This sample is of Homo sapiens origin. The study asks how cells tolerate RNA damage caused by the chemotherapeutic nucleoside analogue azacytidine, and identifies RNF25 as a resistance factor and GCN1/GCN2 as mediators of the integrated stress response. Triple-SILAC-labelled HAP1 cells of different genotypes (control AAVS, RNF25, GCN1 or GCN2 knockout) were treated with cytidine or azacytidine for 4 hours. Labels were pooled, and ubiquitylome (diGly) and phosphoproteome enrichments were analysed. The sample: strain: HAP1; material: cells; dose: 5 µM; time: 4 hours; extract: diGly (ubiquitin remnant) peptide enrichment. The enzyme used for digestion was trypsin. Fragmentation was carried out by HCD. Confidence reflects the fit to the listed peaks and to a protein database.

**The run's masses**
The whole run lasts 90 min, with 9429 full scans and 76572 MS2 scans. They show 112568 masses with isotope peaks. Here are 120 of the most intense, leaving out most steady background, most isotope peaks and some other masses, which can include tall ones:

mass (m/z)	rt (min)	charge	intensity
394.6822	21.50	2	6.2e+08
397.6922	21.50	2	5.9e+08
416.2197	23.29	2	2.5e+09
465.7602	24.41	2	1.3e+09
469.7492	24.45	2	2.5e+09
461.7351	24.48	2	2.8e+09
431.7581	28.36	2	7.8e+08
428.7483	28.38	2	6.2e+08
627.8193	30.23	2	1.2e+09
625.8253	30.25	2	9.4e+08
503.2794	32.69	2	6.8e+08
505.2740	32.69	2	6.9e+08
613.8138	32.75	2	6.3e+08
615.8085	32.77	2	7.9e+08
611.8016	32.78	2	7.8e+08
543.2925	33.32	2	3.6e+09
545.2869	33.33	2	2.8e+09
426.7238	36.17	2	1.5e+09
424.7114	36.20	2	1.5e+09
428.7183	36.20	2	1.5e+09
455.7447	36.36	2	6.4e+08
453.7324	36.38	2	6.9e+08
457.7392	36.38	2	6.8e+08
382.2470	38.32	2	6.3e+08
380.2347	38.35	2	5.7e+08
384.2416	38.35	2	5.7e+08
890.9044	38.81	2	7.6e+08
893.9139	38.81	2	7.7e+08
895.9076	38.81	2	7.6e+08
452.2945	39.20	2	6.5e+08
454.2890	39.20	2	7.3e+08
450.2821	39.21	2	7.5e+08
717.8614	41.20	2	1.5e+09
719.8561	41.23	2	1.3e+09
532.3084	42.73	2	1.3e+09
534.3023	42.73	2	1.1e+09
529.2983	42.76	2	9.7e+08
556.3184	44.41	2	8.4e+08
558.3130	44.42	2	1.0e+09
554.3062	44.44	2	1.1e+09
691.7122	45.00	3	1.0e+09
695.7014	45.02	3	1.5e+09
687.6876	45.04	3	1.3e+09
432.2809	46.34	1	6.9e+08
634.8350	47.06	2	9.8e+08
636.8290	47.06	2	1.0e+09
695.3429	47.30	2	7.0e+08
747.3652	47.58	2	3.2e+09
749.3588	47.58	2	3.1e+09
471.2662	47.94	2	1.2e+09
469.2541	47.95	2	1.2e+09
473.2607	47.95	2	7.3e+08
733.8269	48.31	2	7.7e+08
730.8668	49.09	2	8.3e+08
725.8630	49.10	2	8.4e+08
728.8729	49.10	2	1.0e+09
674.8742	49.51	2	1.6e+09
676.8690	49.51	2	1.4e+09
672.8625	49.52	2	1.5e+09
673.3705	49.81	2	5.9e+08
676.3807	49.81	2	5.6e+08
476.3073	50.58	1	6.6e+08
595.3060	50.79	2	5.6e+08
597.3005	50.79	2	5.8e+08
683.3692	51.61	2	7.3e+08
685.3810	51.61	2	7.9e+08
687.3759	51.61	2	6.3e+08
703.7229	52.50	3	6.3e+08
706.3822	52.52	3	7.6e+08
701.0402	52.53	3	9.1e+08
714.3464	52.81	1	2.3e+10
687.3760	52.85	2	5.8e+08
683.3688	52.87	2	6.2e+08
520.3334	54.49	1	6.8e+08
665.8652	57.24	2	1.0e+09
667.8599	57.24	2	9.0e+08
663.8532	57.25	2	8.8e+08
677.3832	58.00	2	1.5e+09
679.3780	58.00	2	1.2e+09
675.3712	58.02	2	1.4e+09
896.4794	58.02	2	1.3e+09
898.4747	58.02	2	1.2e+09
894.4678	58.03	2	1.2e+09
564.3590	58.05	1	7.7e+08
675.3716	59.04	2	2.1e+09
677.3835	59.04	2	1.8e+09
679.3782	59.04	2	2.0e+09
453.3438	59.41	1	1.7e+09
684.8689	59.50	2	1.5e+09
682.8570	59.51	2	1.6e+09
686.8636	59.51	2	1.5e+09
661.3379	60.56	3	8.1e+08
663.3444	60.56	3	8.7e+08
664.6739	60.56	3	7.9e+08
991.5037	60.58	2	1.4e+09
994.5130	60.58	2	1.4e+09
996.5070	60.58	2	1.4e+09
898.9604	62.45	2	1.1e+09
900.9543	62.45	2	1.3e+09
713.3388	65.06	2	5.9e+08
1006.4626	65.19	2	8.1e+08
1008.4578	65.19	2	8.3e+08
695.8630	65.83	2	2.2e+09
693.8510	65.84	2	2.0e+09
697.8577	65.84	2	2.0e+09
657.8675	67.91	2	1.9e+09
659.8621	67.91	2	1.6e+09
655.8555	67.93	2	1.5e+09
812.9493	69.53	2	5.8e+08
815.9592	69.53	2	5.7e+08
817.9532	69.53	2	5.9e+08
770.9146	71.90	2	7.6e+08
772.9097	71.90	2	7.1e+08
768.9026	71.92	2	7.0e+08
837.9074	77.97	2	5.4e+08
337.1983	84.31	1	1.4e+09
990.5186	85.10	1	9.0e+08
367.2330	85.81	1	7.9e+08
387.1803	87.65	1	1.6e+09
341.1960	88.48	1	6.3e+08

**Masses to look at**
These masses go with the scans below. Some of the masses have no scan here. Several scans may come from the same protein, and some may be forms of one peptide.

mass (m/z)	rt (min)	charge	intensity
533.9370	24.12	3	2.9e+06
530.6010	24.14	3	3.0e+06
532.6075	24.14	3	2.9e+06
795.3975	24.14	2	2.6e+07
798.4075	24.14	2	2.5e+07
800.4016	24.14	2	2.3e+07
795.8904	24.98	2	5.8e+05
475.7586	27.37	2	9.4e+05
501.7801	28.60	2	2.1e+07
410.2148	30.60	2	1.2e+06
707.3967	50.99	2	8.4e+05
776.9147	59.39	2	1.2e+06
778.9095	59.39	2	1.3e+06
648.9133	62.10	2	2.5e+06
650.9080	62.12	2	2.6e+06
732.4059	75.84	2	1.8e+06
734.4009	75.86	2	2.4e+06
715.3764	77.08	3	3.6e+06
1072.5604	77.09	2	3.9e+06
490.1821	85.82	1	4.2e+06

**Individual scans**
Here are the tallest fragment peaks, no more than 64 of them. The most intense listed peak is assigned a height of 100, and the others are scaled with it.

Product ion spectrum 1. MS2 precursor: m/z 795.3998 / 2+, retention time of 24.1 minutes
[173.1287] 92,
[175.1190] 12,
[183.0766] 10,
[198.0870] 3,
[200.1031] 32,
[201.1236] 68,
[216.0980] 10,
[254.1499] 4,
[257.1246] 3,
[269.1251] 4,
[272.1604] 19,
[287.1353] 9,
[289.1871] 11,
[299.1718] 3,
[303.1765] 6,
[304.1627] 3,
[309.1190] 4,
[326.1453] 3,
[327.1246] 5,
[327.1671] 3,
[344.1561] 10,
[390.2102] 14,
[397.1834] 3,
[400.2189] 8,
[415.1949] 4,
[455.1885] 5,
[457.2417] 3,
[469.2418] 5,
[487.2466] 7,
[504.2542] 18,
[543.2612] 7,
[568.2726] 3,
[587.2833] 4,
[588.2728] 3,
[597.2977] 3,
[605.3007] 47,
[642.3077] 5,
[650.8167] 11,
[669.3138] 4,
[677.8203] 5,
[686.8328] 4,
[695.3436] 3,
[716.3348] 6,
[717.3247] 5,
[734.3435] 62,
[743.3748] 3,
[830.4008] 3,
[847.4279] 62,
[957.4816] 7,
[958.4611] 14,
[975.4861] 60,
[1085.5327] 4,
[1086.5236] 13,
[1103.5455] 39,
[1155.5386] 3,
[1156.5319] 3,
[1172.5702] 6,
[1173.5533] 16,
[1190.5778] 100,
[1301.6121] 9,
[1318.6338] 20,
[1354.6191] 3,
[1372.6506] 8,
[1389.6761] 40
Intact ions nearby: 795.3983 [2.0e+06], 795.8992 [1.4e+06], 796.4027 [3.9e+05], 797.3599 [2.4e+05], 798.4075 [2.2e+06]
First choice: TVAQSQQLETNSQR, 99%
Fragment ions: 1190.58 (y_10+), 173.13 (a_2+), 201.12 (b_2+), 847.43 (y_7+), 734.34 (y_6+), 975.49 (y_8+), 605.30 (y_5+), 1389.68 (y_12+), 1103.55 (y_9+), 200.10 (int AQ), 1318.63 (y_11+), 272.16 (b_3+), 504.25 (y_4+), 1173.55 (y_10-NH3+), 390.21 (y_3+), 958.46 (y_8-NH3+), 175.12 (y_1+), 650.82 (y_11-H2O++), 344.16 (int QSQ), 216.10 (int QS), 287.14 (int AQS), 1301.61 (y_11-NH3+), 400.22 (b_4+), 1372.65 (y_12-NH3+), 487.25 (b_5+), 957.48 (y_8-H2O+), 1172.57 (y_10-H2O+), 303.18 (y_2+), 716.33 (y_6-H2O+), 469.24 (b_5-H2O+), 269.13 (int AQS-H2O), 254.15 (b_3-H2O+), 415.19 (int AQSQ), 1085.53 (y_9-H2O+), 686.83 (y_12-NH3++), 198.09 (int QS-H2O), 588.27 (y_5-NH3+), 743.37 (b_7+), 326.15 (int QSQ-H2O), 597.30 (b_6-H2O+), 257.12 (int QQ), 695.34 (y_12++), 457.24 (int SQQL), 299.17 (int VAQ), 830.40 (y_7-NH3+)

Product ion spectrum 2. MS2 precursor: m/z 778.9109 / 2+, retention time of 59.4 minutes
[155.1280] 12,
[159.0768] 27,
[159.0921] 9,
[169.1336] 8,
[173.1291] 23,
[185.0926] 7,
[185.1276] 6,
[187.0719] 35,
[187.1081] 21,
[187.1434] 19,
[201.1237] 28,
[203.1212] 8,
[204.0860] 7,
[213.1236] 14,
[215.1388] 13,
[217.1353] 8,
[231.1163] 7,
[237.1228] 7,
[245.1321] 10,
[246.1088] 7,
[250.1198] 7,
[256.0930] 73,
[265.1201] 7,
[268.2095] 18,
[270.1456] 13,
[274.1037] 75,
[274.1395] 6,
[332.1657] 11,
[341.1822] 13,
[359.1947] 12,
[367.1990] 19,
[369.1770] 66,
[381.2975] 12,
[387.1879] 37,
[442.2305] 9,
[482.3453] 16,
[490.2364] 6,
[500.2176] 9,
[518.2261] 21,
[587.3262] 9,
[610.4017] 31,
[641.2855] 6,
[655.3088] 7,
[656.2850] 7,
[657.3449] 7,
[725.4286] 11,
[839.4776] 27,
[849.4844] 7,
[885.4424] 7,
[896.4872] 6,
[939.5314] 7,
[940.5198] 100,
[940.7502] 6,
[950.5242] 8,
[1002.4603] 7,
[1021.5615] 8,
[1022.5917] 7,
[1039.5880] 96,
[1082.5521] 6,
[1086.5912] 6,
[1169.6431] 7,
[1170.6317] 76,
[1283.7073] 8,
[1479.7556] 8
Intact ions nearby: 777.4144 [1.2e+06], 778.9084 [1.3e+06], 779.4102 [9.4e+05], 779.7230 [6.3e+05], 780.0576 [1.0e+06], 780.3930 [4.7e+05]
First choice: DASLMVTNDGATILK[+8.0142], 99%
Fragment ions: 940.52 (y_9+), 1039.59 (y_10+), 1170.63 (y_11+), 274.10 (b_3+), 256.09 (b_3-H2O+), 369.18 (b_4-H2O+), 387.19 (b_4+), 187.07 (b_2+), 610.40 (y_6+), 201.12 (int SL), 839.48 (y_8+), 159.08 (a_2+), 173.13 (int SL-CO), 518.23 (b_5+), 187.14 (int TI-CO), 268.21 (y_2+), 482.35 (y_4+), 215.14 (int TI), 359.19 (a_4+), 381.30 (y_3+), 155.13 (y_1+), 725.43 (y_7+), 332.17 (int SLM), 245.13 (int LM), 500.22 (b_5-H2O+), 203.12 (int MV-CO), 1283.71 (y_12+), 217.14 (int LM-CO), 231.12 (int MV), 246.11 (a_3+), 490.24 (a_5+)

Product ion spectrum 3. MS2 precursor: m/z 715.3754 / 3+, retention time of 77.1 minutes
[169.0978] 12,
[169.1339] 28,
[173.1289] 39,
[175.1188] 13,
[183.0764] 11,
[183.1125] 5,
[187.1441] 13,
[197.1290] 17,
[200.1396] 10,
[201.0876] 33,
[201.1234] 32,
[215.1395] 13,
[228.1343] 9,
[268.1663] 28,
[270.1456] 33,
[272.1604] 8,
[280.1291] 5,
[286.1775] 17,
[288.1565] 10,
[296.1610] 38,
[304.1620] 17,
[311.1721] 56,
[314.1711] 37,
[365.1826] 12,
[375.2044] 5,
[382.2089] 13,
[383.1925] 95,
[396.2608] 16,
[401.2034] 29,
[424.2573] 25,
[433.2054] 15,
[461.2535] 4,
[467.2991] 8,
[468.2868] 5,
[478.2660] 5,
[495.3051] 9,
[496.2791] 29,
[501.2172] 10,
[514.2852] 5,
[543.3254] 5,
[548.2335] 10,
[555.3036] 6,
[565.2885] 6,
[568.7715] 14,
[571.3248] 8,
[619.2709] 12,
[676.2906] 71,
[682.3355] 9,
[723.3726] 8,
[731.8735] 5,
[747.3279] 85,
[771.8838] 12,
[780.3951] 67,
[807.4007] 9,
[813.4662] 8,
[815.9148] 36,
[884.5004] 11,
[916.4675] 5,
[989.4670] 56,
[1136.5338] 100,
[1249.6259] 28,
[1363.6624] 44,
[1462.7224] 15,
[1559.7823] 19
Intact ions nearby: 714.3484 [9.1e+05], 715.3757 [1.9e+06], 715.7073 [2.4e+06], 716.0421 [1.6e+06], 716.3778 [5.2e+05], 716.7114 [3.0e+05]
First choice: [+42.0106]-ASLSLAPVNIFK[+114.0429]AGADEER, 99%
Fragment ions: 1136.53 (y_9+), 383.19 (b_4-H2O+), 747.33 (y_7+), 676.29 (y_6+), 780.40 (y_13++), 311.17 (int PVN), 989.47 (y_8+), 1363.66 (y_11+), 173.13 (int SL-CO), 296.16 (b_3-H2O+), 314.17 (b_3+), 815.91 (y_14++), 270.15 (int SLS-H2O), 201.09 (b_2+), 201.12 (int SL), 496.28 (b_5-H2O+), 401.20 (b_4+), 268.17 (int APV), 1249.63 (y_10+), 169.13 (int PV-CO), 424.26 (int PVNI), 1559.78 (y_13+), 197.13 (int PV), 304.16 (y_2+), 286.18 (a_3+), 433.21 (y_3+), 1462.72 (y_12+), 568.77 (y_9++), 175.12 (y_1+), 382.21 (int APVN), 169.10 (int AP), 619.27 (y_5+), 771.88 (y_13-NH3++), 183.08 (b_2-H2O+), 200.14 (int NI-CO), 288.16 (int SLS), 548.23 (y_4+), 682.34 (y_11++), 807.40 (y_14-NH3++), 228.13 (int NI), 813.47 (int PVNIFK[+114.0429]), 272.16 (int SLA), 571.32 (int PVNIF), 183.11 (int SL-H2O), 514.29 (b_5+), 731.87 (y_12++), 375.20 (int NIF), 461.25 (int FK[+114.0429]A)

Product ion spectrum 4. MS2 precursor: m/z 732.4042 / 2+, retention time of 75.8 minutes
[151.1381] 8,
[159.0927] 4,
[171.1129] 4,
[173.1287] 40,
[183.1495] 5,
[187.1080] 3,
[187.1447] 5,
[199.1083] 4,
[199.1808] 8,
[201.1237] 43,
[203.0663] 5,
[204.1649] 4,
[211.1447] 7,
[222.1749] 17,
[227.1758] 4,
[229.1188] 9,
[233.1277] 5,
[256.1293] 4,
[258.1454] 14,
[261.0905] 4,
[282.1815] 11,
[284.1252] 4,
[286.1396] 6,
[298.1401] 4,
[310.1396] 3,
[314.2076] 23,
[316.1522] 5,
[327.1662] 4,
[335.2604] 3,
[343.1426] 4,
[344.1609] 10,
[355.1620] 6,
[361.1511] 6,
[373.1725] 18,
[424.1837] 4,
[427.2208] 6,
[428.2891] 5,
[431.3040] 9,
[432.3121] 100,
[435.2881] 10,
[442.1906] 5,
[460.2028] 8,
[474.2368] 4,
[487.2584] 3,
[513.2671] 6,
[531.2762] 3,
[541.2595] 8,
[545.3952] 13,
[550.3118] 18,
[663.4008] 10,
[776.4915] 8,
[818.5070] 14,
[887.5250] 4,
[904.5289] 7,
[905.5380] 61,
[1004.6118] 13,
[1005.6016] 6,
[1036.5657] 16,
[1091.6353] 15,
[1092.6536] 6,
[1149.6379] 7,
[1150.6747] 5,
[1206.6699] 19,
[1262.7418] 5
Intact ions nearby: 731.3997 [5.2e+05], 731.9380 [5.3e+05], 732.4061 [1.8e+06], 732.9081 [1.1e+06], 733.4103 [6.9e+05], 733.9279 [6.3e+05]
First choice: SGLDSVSSWLPLAK[+4.0251], 99%
Fragment ions: 432.31 (y_4+), 905.54 (y_8+), 201.12 (int LD-CO), 1206.67 (y_11+), 373.17 (b_4+), 222.17 (y_2+), 1091.64 (y_10+), 258.15 (b_3+), 818.51 (y_7+), 1004.61 (y_9+), 545.40 (y_5+), 282.18 (int PLA), 229.12 (int LD), 460.20 (b_5+), 151.14 (y_1+), 541.26 (b_6-H2O+), 211.14 (int LP), 286.14 (int GLD), 355.16 (b_4-H2O+), 361.15 (int SSW), 316.15 (int LDS), 442.19 (b_5-H2O+), 203.07 (int DS), 183.15 (int LP-CO), 343.14 (int SSW-H2O), 171.11 (int GL), 474.24 (int SSWL), 298.14 (int LDS-H2O), 887.53 (y_8-H2O+), 159.09 (W immonium), 204.16 (y_2-H2O+), 187.11 (int SV), 335.26 (y_3+)

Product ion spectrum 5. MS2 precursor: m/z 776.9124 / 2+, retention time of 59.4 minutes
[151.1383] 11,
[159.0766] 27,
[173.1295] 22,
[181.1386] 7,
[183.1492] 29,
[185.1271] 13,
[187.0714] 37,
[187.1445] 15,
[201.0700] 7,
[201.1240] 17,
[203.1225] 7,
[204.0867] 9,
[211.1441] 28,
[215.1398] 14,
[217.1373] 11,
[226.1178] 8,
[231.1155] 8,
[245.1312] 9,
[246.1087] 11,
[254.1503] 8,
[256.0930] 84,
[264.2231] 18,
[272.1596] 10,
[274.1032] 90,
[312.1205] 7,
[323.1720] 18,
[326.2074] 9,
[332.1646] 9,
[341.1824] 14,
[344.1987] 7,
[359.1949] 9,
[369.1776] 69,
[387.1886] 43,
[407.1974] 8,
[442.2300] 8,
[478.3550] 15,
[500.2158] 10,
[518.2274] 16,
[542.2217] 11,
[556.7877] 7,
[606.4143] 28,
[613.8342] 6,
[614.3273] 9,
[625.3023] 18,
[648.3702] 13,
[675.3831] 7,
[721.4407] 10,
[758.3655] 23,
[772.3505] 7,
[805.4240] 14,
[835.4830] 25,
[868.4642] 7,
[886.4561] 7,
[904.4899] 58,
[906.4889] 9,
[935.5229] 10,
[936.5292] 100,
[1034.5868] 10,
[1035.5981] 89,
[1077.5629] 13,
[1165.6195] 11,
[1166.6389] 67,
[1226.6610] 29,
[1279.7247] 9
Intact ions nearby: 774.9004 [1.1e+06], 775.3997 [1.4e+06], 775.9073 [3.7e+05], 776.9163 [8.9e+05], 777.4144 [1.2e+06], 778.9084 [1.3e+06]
Compared with scan 2, the neutral mass is about 4.00 Da lighter. The peaks in common include that scan's b_2+, b_3+, b_4+ and b_5+. Moved by the same mass: that scan's y_4+ to 478.36, y_6+ to 606.41, y_7+ to 721.44, y_8+ to 835.48, y_9+ to 936.53.
First choice: DASLMVTNDGATILK[+4.0251], 99%
Fragment ions: 936.53 (y_9+), 274.10 (b_3+), 1035.60 (y_10+), 256.09 (b_3-H2O+), 369.18 (b_4-H2O+), 1166.64 (y_11+), 387.19 (b_4+), 187.07 (b_2+), 606.41 (y_6+), 159.08 (a_2+), 835.48 (y_8+), 173.13 (int SL-CO), 264.22 (y_2+), 201.12 (int SL), 518.23 (b_5+), 187.14 (int TI-CO), 478.36 (y_4+), 215.14 (int TI), 151.14 (y_1+), 246.11 (a_3+), 217.14 (int LM-CO), 272.16 (int ASL), 721.44 (y_7+), 500.22 (b_5-H2O+), 332.16 (int SLM), 359.19 (a_4+), 1279.72 (y_12+), 245.13 (int LM), 231.12 (int MV), 254.15 (int ASL-H2O), 344.20 (int LMV), 203.12 (int MV-CO)

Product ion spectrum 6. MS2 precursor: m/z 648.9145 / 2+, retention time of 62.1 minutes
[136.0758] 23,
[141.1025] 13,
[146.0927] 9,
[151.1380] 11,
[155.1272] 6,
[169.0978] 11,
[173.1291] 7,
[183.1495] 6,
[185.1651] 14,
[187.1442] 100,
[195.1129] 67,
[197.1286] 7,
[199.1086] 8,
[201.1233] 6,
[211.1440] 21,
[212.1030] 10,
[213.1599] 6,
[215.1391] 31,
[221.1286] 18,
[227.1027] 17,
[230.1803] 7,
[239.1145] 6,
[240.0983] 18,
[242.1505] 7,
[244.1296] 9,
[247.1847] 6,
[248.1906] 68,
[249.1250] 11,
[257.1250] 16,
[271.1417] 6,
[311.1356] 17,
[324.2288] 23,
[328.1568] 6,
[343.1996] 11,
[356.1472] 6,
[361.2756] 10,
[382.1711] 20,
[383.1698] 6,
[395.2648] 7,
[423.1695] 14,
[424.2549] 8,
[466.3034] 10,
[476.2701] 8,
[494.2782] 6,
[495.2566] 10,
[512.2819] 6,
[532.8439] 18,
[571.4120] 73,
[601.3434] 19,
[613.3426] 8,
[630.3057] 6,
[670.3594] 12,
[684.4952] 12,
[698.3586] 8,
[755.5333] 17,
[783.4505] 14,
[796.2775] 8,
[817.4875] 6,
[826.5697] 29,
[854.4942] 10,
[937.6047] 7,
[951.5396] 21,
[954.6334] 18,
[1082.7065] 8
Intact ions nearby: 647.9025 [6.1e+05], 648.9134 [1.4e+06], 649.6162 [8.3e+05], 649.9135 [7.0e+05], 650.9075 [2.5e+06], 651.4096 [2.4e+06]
First choice: TLQQAAIPLLPK[+4.0251], 99%
Fragment ions: 187.14 (a_2+), 571.41 (y_5+), 248.19 (y_2+), 215.14 (b_2+), 826.57 (y_8+), 324.23 (int IPL), 211.14 (int IP), 954.63 (y_9+), 755.53 (y_7+), 257.13 (int QQ), 684.50 (y_6+), 343.20 (b_3+), 151.14 (y_1+), 361.28 (y_3+), 197.13 (b_2-H2O+), 937.60 (y_9-NH3+), 230.18 (y_2-H2O+), 395.26 (int AIPL), 242.15 (int LQ), 183.15 (int IP-CO), 271.14 (int QAA)

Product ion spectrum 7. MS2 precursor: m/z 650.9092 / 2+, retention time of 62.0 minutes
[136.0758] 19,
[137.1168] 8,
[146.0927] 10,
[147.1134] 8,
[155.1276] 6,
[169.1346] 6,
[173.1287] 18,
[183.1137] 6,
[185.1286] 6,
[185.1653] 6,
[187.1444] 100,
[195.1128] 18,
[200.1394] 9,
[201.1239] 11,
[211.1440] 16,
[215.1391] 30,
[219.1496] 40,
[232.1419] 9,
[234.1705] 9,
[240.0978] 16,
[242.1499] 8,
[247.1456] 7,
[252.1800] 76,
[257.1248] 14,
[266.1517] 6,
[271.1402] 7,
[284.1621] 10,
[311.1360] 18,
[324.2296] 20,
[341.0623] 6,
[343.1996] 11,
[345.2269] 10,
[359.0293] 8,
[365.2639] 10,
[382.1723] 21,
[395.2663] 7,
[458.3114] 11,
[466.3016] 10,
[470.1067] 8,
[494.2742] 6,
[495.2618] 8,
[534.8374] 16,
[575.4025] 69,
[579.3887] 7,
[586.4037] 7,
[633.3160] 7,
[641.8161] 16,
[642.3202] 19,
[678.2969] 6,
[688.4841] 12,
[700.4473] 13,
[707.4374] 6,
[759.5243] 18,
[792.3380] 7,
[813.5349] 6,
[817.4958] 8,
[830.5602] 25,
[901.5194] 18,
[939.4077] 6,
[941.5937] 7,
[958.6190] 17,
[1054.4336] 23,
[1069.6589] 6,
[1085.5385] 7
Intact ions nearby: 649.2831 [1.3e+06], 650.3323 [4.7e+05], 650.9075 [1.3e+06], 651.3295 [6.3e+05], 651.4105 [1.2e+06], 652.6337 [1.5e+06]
Relative to scan 6, this peptide measures about 3.99 Da heavier. Recurring here: that scan's b_2+ and b_3+. Shifted by that mass: scan 6's y_1+ to 155.13, y_2+ to 252.18, y_3+ to 365.26, y_5+ to 575.40, y_6+ to 688.48.
First choice: TLQQAAIPLLPK[+8.0142], 99%
Fragment ions: 187.14 (a_2+), 252.18 (y_2+), 575.40 (y_5+), 215.14 (b_2+), 830.56 (y_8+), 324.23 (int IPL), 759.52 (y_7+), 958.62 (y_9+), 211.14 (int IP), 257.12 (int QQ), 688.48 (y_6+), 343.20 (b_3+), 365.26 (y_3+), 234.17 (y_2-H2O+), 137.12 (y_1-H2O+), 242.15 (int LQ), 395.27 (int AIPL), 941.59 (y_9-NH3+), 271.14 (int QAA), 155.13 (y_1+), 1069.66 (y_10-NH3+), 813.53 (y_8-NH3+), 185.13 (int AI)

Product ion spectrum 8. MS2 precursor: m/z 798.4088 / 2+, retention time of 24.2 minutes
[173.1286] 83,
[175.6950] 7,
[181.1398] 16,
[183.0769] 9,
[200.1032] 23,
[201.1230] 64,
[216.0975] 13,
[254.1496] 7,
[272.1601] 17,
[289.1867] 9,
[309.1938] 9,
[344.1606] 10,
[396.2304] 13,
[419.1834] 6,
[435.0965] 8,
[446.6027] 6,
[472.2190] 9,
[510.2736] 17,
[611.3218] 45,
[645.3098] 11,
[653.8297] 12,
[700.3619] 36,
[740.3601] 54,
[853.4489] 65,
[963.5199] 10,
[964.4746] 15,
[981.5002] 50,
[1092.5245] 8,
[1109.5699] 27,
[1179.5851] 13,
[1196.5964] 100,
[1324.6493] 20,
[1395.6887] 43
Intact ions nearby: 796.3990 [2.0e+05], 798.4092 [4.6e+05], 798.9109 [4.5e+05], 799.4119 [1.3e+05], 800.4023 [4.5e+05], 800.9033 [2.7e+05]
Relative to scan 1, the neutral mass is about 6.02 Da heavier. Recurring here: that scan's b_2+ and b_3+. Moved by the same mass: that scan's y_1+ to 181.14, y_2+ to 309.19, y_3+ to 396.23, y_4+ to 510.27, y_5+ to 611.32.
First choice: TVAQSQQLETNSQR[+6.0201], 99%
Fragment ions: 1196.60 (y_10+), 173.13 (a_2+), 853.45 (y_7+), 201.12 (b_2+), 740.36 (y_6+), 981.50 (y_8+), 611.32 (y_5+), 1395.69 (y_12+), 1109.57 (y_9+), 200.10 (int AQ), 1324.65 (y_11+), 510.27 (y_4+), 272.16 (b_3+), 181.14 (y_1+), 964.47 (y_8-NH3+), 1179.59 (y_10-NH3+), 216.10 (int QS), 396.23 (y_3+), 653.83 (y_11-H2O++), 309.19 (y_2+), 1092.52 (y_9-NH3+), 254.15 (b_3-H2O+)

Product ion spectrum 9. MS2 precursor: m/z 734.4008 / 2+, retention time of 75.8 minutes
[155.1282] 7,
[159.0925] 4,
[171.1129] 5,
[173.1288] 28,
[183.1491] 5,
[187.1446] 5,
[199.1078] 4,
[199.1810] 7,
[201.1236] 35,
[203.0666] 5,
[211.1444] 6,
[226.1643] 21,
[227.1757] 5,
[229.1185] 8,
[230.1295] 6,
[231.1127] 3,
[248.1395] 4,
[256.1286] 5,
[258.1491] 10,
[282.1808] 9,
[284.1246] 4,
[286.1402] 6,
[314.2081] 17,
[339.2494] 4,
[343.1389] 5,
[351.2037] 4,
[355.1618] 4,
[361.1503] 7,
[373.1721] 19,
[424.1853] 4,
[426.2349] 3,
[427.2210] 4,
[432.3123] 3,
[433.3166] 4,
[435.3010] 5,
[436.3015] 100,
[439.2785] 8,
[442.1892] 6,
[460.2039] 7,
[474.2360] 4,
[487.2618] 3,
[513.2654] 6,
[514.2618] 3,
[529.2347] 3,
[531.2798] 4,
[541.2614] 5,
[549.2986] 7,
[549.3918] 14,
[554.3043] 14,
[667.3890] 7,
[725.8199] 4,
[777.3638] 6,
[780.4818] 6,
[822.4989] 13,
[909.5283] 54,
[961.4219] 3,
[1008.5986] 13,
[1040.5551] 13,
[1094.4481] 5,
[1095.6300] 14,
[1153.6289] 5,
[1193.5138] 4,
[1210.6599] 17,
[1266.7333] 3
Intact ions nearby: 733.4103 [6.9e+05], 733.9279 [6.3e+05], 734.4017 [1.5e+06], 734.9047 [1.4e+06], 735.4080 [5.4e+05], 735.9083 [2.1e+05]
Relative to scan 4, the neutral mass is about 3.99 Da heavier. Recurring here: that scan's b_3+, b_4+ and b_5+. Shifted by that mass: scan 4's y_1+ to 155.13, y_2+ to 226.16, y_3+ to 339.25, y_4+ to 436.30, y_5+ to 549.39.
First choice: SGLDSVSSWLPLAK[+8.0142], 99%
Fragment ions: 436.30 (y_4+), 909.53 (y_8+), 201.12 (int LD-CO), 226.16 (y_2+), 373.17 (b_4+), 1210.66 (y_11+), 1095.63 (y_10+), 549.39 (y_5+), 1008.60 (y_9+), 822.50 (y_7+), 258.15 (b_3+), 282.18 (int PLA), 229.12 (int LD), 155.13 (y_1+), 460.20 (b_5+), 361.15 (int SSW), 211.14 (int LP), 442.19 (b_5-H2O+), 286.14 (int GLD), 541.26 (b_6-H2O+), 343.14 (int SSW-H2O), 203.07 (int DS), 171.11 (int GL), 183.15 (int LP-CO), 339.25 (y_3+), 355.16 (b_4-H2O+), 159.09 (W immonium), 474.24 (int SSWL)

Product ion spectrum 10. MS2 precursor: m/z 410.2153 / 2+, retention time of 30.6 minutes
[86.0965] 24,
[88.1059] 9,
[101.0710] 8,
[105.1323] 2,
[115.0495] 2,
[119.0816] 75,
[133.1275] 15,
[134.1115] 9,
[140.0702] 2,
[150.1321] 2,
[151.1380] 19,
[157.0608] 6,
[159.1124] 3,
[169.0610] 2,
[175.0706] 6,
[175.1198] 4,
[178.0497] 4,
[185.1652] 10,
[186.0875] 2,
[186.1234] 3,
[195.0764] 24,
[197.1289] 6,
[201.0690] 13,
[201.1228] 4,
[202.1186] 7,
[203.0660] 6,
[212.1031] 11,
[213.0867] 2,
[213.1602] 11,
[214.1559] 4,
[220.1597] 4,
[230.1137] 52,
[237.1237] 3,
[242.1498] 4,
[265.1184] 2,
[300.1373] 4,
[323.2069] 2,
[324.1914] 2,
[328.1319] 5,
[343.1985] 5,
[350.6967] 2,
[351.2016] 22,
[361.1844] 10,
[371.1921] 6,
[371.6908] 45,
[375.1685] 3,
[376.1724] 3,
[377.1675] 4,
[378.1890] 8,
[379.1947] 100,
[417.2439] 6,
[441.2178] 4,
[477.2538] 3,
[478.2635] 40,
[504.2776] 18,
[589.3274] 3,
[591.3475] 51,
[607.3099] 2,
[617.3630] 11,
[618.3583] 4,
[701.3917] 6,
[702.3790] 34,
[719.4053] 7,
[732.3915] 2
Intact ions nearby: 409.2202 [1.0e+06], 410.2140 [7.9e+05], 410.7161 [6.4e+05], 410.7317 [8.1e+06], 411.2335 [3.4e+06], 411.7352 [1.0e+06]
First choice: SDLSELR, 55%; or SDLSLER, 15%
The fragments do not clearly separate these candidates.
Fragment ions for the first candidate: 86.10 (L/I immonium), 504.28 (y_4+), 617.36 (y_5+), 203.07 (b_2+), 175.07 (a_2+), 417.24 (y_3+), 175.12 (y_1+), 732.39 (y_6+)

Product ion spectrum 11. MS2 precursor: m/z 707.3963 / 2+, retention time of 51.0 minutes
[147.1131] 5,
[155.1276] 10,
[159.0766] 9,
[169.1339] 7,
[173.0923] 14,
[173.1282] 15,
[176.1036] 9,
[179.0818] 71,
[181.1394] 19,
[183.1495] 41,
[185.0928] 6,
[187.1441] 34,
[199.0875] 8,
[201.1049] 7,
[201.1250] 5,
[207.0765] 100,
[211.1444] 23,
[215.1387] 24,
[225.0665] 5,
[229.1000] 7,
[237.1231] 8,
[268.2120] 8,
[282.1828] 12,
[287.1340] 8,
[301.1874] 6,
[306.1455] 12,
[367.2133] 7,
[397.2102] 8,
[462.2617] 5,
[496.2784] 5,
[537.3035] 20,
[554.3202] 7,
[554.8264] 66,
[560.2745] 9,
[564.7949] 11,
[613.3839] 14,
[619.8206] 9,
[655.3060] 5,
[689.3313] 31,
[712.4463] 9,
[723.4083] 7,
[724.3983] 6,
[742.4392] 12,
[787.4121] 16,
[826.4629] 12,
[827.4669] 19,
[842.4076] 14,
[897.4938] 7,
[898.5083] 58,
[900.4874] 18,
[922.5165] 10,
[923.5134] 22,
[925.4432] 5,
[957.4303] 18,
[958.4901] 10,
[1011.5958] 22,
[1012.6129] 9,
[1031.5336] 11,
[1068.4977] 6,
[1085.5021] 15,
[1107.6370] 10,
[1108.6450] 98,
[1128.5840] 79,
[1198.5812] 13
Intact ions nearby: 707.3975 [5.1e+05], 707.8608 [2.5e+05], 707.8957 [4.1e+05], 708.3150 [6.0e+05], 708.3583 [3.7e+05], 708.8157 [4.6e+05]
First choice: no peptide assigned

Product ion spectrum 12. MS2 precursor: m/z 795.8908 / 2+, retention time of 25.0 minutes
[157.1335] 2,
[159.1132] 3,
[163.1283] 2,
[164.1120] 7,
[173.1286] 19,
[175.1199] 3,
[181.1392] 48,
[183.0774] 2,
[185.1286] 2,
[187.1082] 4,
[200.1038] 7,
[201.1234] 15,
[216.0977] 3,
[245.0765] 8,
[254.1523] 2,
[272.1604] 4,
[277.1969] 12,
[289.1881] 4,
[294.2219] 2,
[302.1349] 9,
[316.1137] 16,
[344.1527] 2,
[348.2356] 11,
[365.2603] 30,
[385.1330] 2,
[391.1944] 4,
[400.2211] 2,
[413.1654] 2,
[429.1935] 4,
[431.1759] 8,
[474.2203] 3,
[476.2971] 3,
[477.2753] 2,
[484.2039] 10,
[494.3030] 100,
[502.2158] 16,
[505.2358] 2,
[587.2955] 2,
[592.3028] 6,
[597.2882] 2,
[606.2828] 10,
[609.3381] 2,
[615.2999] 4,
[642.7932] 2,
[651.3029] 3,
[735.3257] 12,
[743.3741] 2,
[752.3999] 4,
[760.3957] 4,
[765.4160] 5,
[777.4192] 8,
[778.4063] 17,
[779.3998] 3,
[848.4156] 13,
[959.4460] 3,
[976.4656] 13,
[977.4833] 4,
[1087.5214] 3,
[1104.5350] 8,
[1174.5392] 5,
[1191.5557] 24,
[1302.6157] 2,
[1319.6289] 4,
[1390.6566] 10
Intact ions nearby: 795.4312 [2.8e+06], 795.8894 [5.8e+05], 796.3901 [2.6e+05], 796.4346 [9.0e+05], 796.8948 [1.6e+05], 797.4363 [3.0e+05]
Compared with scan 1, this peptide measures about 0.98 Da heavier. Recurring here: scan 1's b_2+, b_3+, b_4+, b_7+ and y_1+. Moved by the same mass: scan 1's y_3+ to 391.19, y_4+ to 505.24, y_5+ to 606.28, y_6+ to 735.33, y_7+ to 848.42.
First choice: TVAQSQQLETNSQ[+0.9840]R, 90%
Fragment ions: 1191.56 (y_10+), 173.13 (a_2+), 201.12 (b_2+), 848.42 (y_7+), 976.47 (y_8+), 735.33 (y_6+), 1390.66 (y_12+), 606.28 (y_5+), 1104.54 (y_9+), 1174.54 (y_10-NH3+), 272.16 (b_3+), 1319.63 (y_11+), 391.19 (y_3+), 615.30 (b_6+), 959.45 (y_8-NH3+), 651.30 (y_11-H2O++), 1087.52 (y_9-NH3+), 175.12 (y_1+), 597.29 (b_6-H2O+), 743.37 (b_7+), 400.22 (b_4+), 505.24 (y_4+), 1302.62 (y_11-NH3+), 254.15 (b_3-H2O+)

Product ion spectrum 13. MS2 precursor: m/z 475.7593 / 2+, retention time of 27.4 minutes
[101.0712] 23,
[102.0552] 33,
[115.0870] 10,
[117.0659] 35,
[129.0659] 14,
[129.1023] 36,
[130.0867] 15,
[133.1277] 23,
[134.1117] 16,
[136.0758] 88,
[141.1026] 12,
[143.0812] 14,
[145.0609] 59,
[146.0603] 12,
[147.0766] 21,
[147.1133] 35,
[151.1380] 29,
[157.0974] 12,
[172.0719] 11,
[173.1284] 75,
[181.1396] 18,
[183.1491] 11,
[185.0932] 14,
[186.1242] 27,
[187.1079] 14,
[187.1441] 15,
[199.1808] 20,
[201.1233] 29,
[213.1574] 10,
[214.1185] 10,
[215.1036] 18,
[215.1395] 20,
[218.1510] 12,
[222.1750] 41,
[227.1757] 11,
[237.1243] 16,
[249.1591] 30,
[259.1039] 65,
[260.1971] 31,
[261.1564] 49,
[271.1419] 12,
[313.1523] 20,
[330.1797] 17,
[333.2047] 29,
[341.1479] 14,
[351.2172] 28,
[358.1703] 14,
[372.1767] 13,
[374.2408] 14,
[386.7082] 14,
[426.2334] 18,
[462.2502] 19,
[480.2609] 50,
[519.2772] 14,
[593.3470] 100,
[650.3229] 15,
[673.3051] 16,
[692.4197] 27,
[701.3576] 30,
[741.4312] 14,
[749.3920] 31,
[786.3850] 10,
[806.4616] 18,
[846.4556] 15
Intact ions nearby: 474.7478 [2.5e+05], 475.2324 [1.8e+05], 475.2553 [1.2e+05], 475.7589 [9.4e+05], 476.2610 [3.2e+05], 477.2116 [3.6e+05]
First choice: SGNVLEEAK[+4.0251], 99%
Fragment ions: 593.35 (y_5+), 259.10 (b_3+), 145.06 (b_2+), 480.26 (y_4+), 222.18 (y_2+), 117.07 (a_2+), 102.06 (E immonium), 151.14 (y_1+), 333.20 (y_3-H2O+), 351.22 (y_3+), 692.42 (y_6+), 133.13 (y_1-H2O+), 462.25 (y_4-H2O+), 806.46 (y_7+), 330.18 (a_4+), 134.11 (y_1-NH3+), 846.46 (y_8-NH3+), 341.15 (b_4-NH3+), 358.17 (b_4+), 372.18 (int LEE), 271.14 (int GNV)

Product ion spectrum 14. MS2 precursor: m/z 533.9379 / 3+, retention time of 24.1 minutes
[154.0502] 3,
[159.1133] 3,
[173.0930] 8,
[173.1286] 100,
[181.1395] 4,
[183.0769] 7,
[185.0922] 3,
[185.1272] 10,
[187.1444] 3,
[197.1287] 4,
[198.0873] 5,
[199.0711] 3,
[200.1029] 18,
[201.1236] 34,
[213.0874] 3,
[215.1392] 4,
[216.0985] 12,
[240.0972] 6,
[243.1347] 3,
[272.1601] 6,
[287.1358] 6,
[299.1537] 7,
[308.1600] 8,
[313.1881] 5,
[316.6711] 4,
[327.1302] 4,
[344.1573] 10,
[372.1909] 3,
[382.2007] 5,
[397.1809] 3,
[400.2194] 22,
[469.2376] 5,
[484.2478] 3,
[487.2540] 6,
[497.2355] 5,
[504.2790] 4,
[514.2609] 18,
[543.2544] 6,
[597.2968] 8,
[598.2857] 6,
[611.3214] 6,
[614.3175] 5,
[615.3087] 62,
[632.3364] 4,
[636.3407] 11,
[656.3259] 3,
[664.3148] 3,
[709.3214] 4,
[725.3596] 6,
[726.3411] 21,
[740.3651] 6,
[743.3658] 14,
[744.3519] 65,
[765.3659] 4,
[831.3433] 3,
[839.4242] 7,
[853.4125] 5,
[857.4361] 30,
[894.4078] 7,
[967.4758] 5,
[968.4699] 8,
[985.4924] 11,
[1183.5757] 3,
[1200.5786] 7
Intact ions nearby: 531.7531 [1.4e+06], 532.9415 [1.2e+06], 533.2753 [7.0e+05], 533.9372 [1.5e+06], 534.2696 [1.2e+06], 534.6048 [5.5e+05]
Against scan 1, this peptide measures about 10.01 Da heavier. The peaks in common include that scan's b_2+, b_3+, b_4+, b_5+ and b_7+. Shifted by that mass: that scan's y_1+ to 185.13, y_2+ to 313.19, y_4+ to 514.26, y_6+ to 744.35, y_7+ to 857.44.
First choice: TVAQSQQLETNSQR[+10.0083], 99%
Fragment ions: 173.13 (a_2+), 744.35 (y_6+), 615.31 (b_6+), 201.12 (b_2+), 857.44 (y_7+), 400.22 (b_4+), 726.34 (b_7-NH3+), 514.26 (y_4+), 200.10 (int AQ), 743.37 (b_7+), 216.10 (int QS), 985.49 (b_9+), 344.16 (int QSQ), 185.13 (y_1+), 597.30 (b_6-H2O+), 968.47 (b_9-NH3+), 308.16 (y_5++), 299.15 (y_5-H2O++), 1200.58 (b_11+), 839.42 (b_8-NH3+), 487.25 (b_5+), 272.16 (b_3+), 725.36 (b_7-H2O+), 287.14 (int AQS), 598.29 (b_6-NH3+), 313.19 (y_2+), 198.09 (int QS-H2O), 967.48 (b_9-H2O+), 469.24 (b_5-H2O+), 497.24 (y_4-NH3+), 215.14 (int LE-CO), 243.13 (int LE), 484.25 (y_8-H2O++)

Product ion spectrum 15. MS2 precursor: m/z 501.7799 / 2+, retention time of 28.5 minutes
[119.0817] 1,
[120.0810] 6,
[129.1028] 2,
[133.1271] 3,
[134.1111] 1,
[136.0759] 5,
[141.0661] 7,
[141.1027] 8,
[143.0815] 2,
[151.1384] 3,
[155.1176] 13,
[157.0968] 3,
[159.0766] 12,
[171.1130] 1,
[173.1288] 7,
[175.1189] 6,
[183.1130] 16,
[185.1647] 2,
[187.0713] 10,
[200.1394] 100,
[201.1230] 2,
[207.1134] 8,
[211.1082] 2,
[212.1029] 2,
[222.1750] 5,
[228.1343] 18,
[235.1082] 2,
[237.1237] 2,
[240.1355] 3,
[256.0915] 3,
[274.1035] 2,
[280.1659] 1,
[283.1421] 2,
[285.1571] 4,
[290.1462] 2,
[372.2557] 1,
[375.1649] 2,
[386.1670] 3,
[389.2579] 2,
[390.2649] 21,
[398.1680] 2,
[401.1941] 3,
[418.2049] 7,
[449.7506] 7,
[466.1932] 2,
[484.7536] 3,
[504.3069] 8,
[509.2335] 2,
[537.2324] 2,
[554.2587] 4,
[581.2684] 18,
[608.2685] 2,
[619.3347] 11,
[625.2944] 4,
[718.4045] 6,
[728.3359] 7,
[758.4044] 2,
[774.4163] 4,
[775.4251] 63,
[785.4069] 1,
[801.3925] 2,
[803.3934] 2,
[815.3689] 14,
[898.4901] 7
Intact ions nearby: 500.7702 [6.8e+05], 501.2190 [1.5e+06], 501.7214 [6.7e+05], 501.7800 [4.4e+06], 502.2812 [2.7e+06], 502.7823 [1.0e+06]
First choice: NIGVDNPAAK[+4.0251], 99%
Fragment ions: 200.14 (a_2+), 775.43 (y_8+), 390.26 (y_4+), 228.13 (b_2+), 619.33 (y_6+), 504.31 (y_5+), 718.40 (y_7+), 222.18 (y_2+), 285.16 (b_3+), 151.14 (y_1+), 240.14 (int PAA), 133.13 (y_1-H2O+), 386.17 (int GVDN), 157.10 (int GV), 129.10 (int GV-CO), 398.17 (int DNPA), 283.14 (int NPA), 212.10 (int NP), 143.08 (int AA), 211.11 (b_2-NH3+), 758.40 (y_8-NH3+), 134.11 (y_1-NH3+), 171.11 (int IG), 372.26 (y_4-H2O+)

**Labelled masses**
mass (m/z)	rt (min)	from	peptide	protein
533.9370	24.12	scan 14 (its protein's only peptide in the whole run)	TVAQSQQLETNSQR[+10.0083]	RFC3 (rests on one peptide)
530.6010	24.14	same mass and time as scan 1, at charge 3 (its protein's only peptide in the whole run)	TVAQSQQLETNSQR	RFC3 (rests on one peptide)
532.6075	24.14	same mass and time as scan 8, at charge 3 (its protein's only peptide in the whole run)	TVAQSQQLETNSQR[+6.0201]	RFC3 (rests on one peptide)
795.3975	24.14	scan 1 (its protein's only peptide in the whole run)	TVAQSQQLETNSQR	RFC3 (rests on one peptide)
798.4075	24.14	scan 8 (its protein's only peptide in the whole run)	TVAQSQQLETNSQR[+6.0201]	RFC3 (rests on one peptide)
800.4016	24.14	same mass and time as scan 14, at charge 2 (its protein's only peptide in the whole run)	TVAQSQQLETNSQR[+10.0083]	RFC3 (rests on one peptide)
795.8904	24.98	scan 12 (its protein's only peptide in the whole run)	TVAQSQQLETNSQ[+0.9840]R	RFC3 (rests on one peptide)
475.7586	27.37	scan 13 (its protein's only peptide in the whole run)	SGNVLEEAK[+4.0251]	TONSL (rests on one peptide)
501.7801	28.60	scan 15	NIGVDNPAAK[+4.0251]	CCT2
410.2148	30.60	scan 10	SDLSELR (uncertain)	-
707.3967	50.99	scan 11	no label	-
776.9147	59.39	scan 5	DASLMVTNDGATILK[+4.0251]	CCT2
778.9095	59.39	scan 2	DASLMVTNDGATILK[+8.0142]	CCT2
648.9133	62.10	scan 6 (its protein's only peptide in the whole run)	TLQQAAIPLLPK[+4.0251]	PRSS12 (rests on one peptide)
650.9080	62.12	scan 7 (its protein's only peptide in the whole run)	TLQQAAIPLLPK[+8.0142]	PRSS12 (rests on one peptide)
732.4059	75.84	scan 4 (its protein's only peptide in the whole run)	SGLDSVSSWLPLAK[+4.0251]	AAGAB (rests on one peptide)
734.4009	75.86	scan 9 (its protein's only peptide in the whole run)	SGLDSVSSWLPLAK[+8.0142]	AAGAB (rests on one peptide)
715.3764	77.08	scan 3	[+42.0106]-ASLSLAPVNIFK[+114.0429]AGADEER	CCT2
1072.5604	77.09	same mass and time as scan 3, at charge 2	[+42.0106]-ASLSLAPVNIFK[+114.0429]AGADEER	CCT2
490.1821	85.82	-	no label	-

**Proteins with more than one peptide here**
- Scans 2, 3, 5 and 15: 3 peptides of T-complex protein 1 subunit beta (CCT2, P78371). These scans cover residues 2-20 and 58-82 of its 535 residues.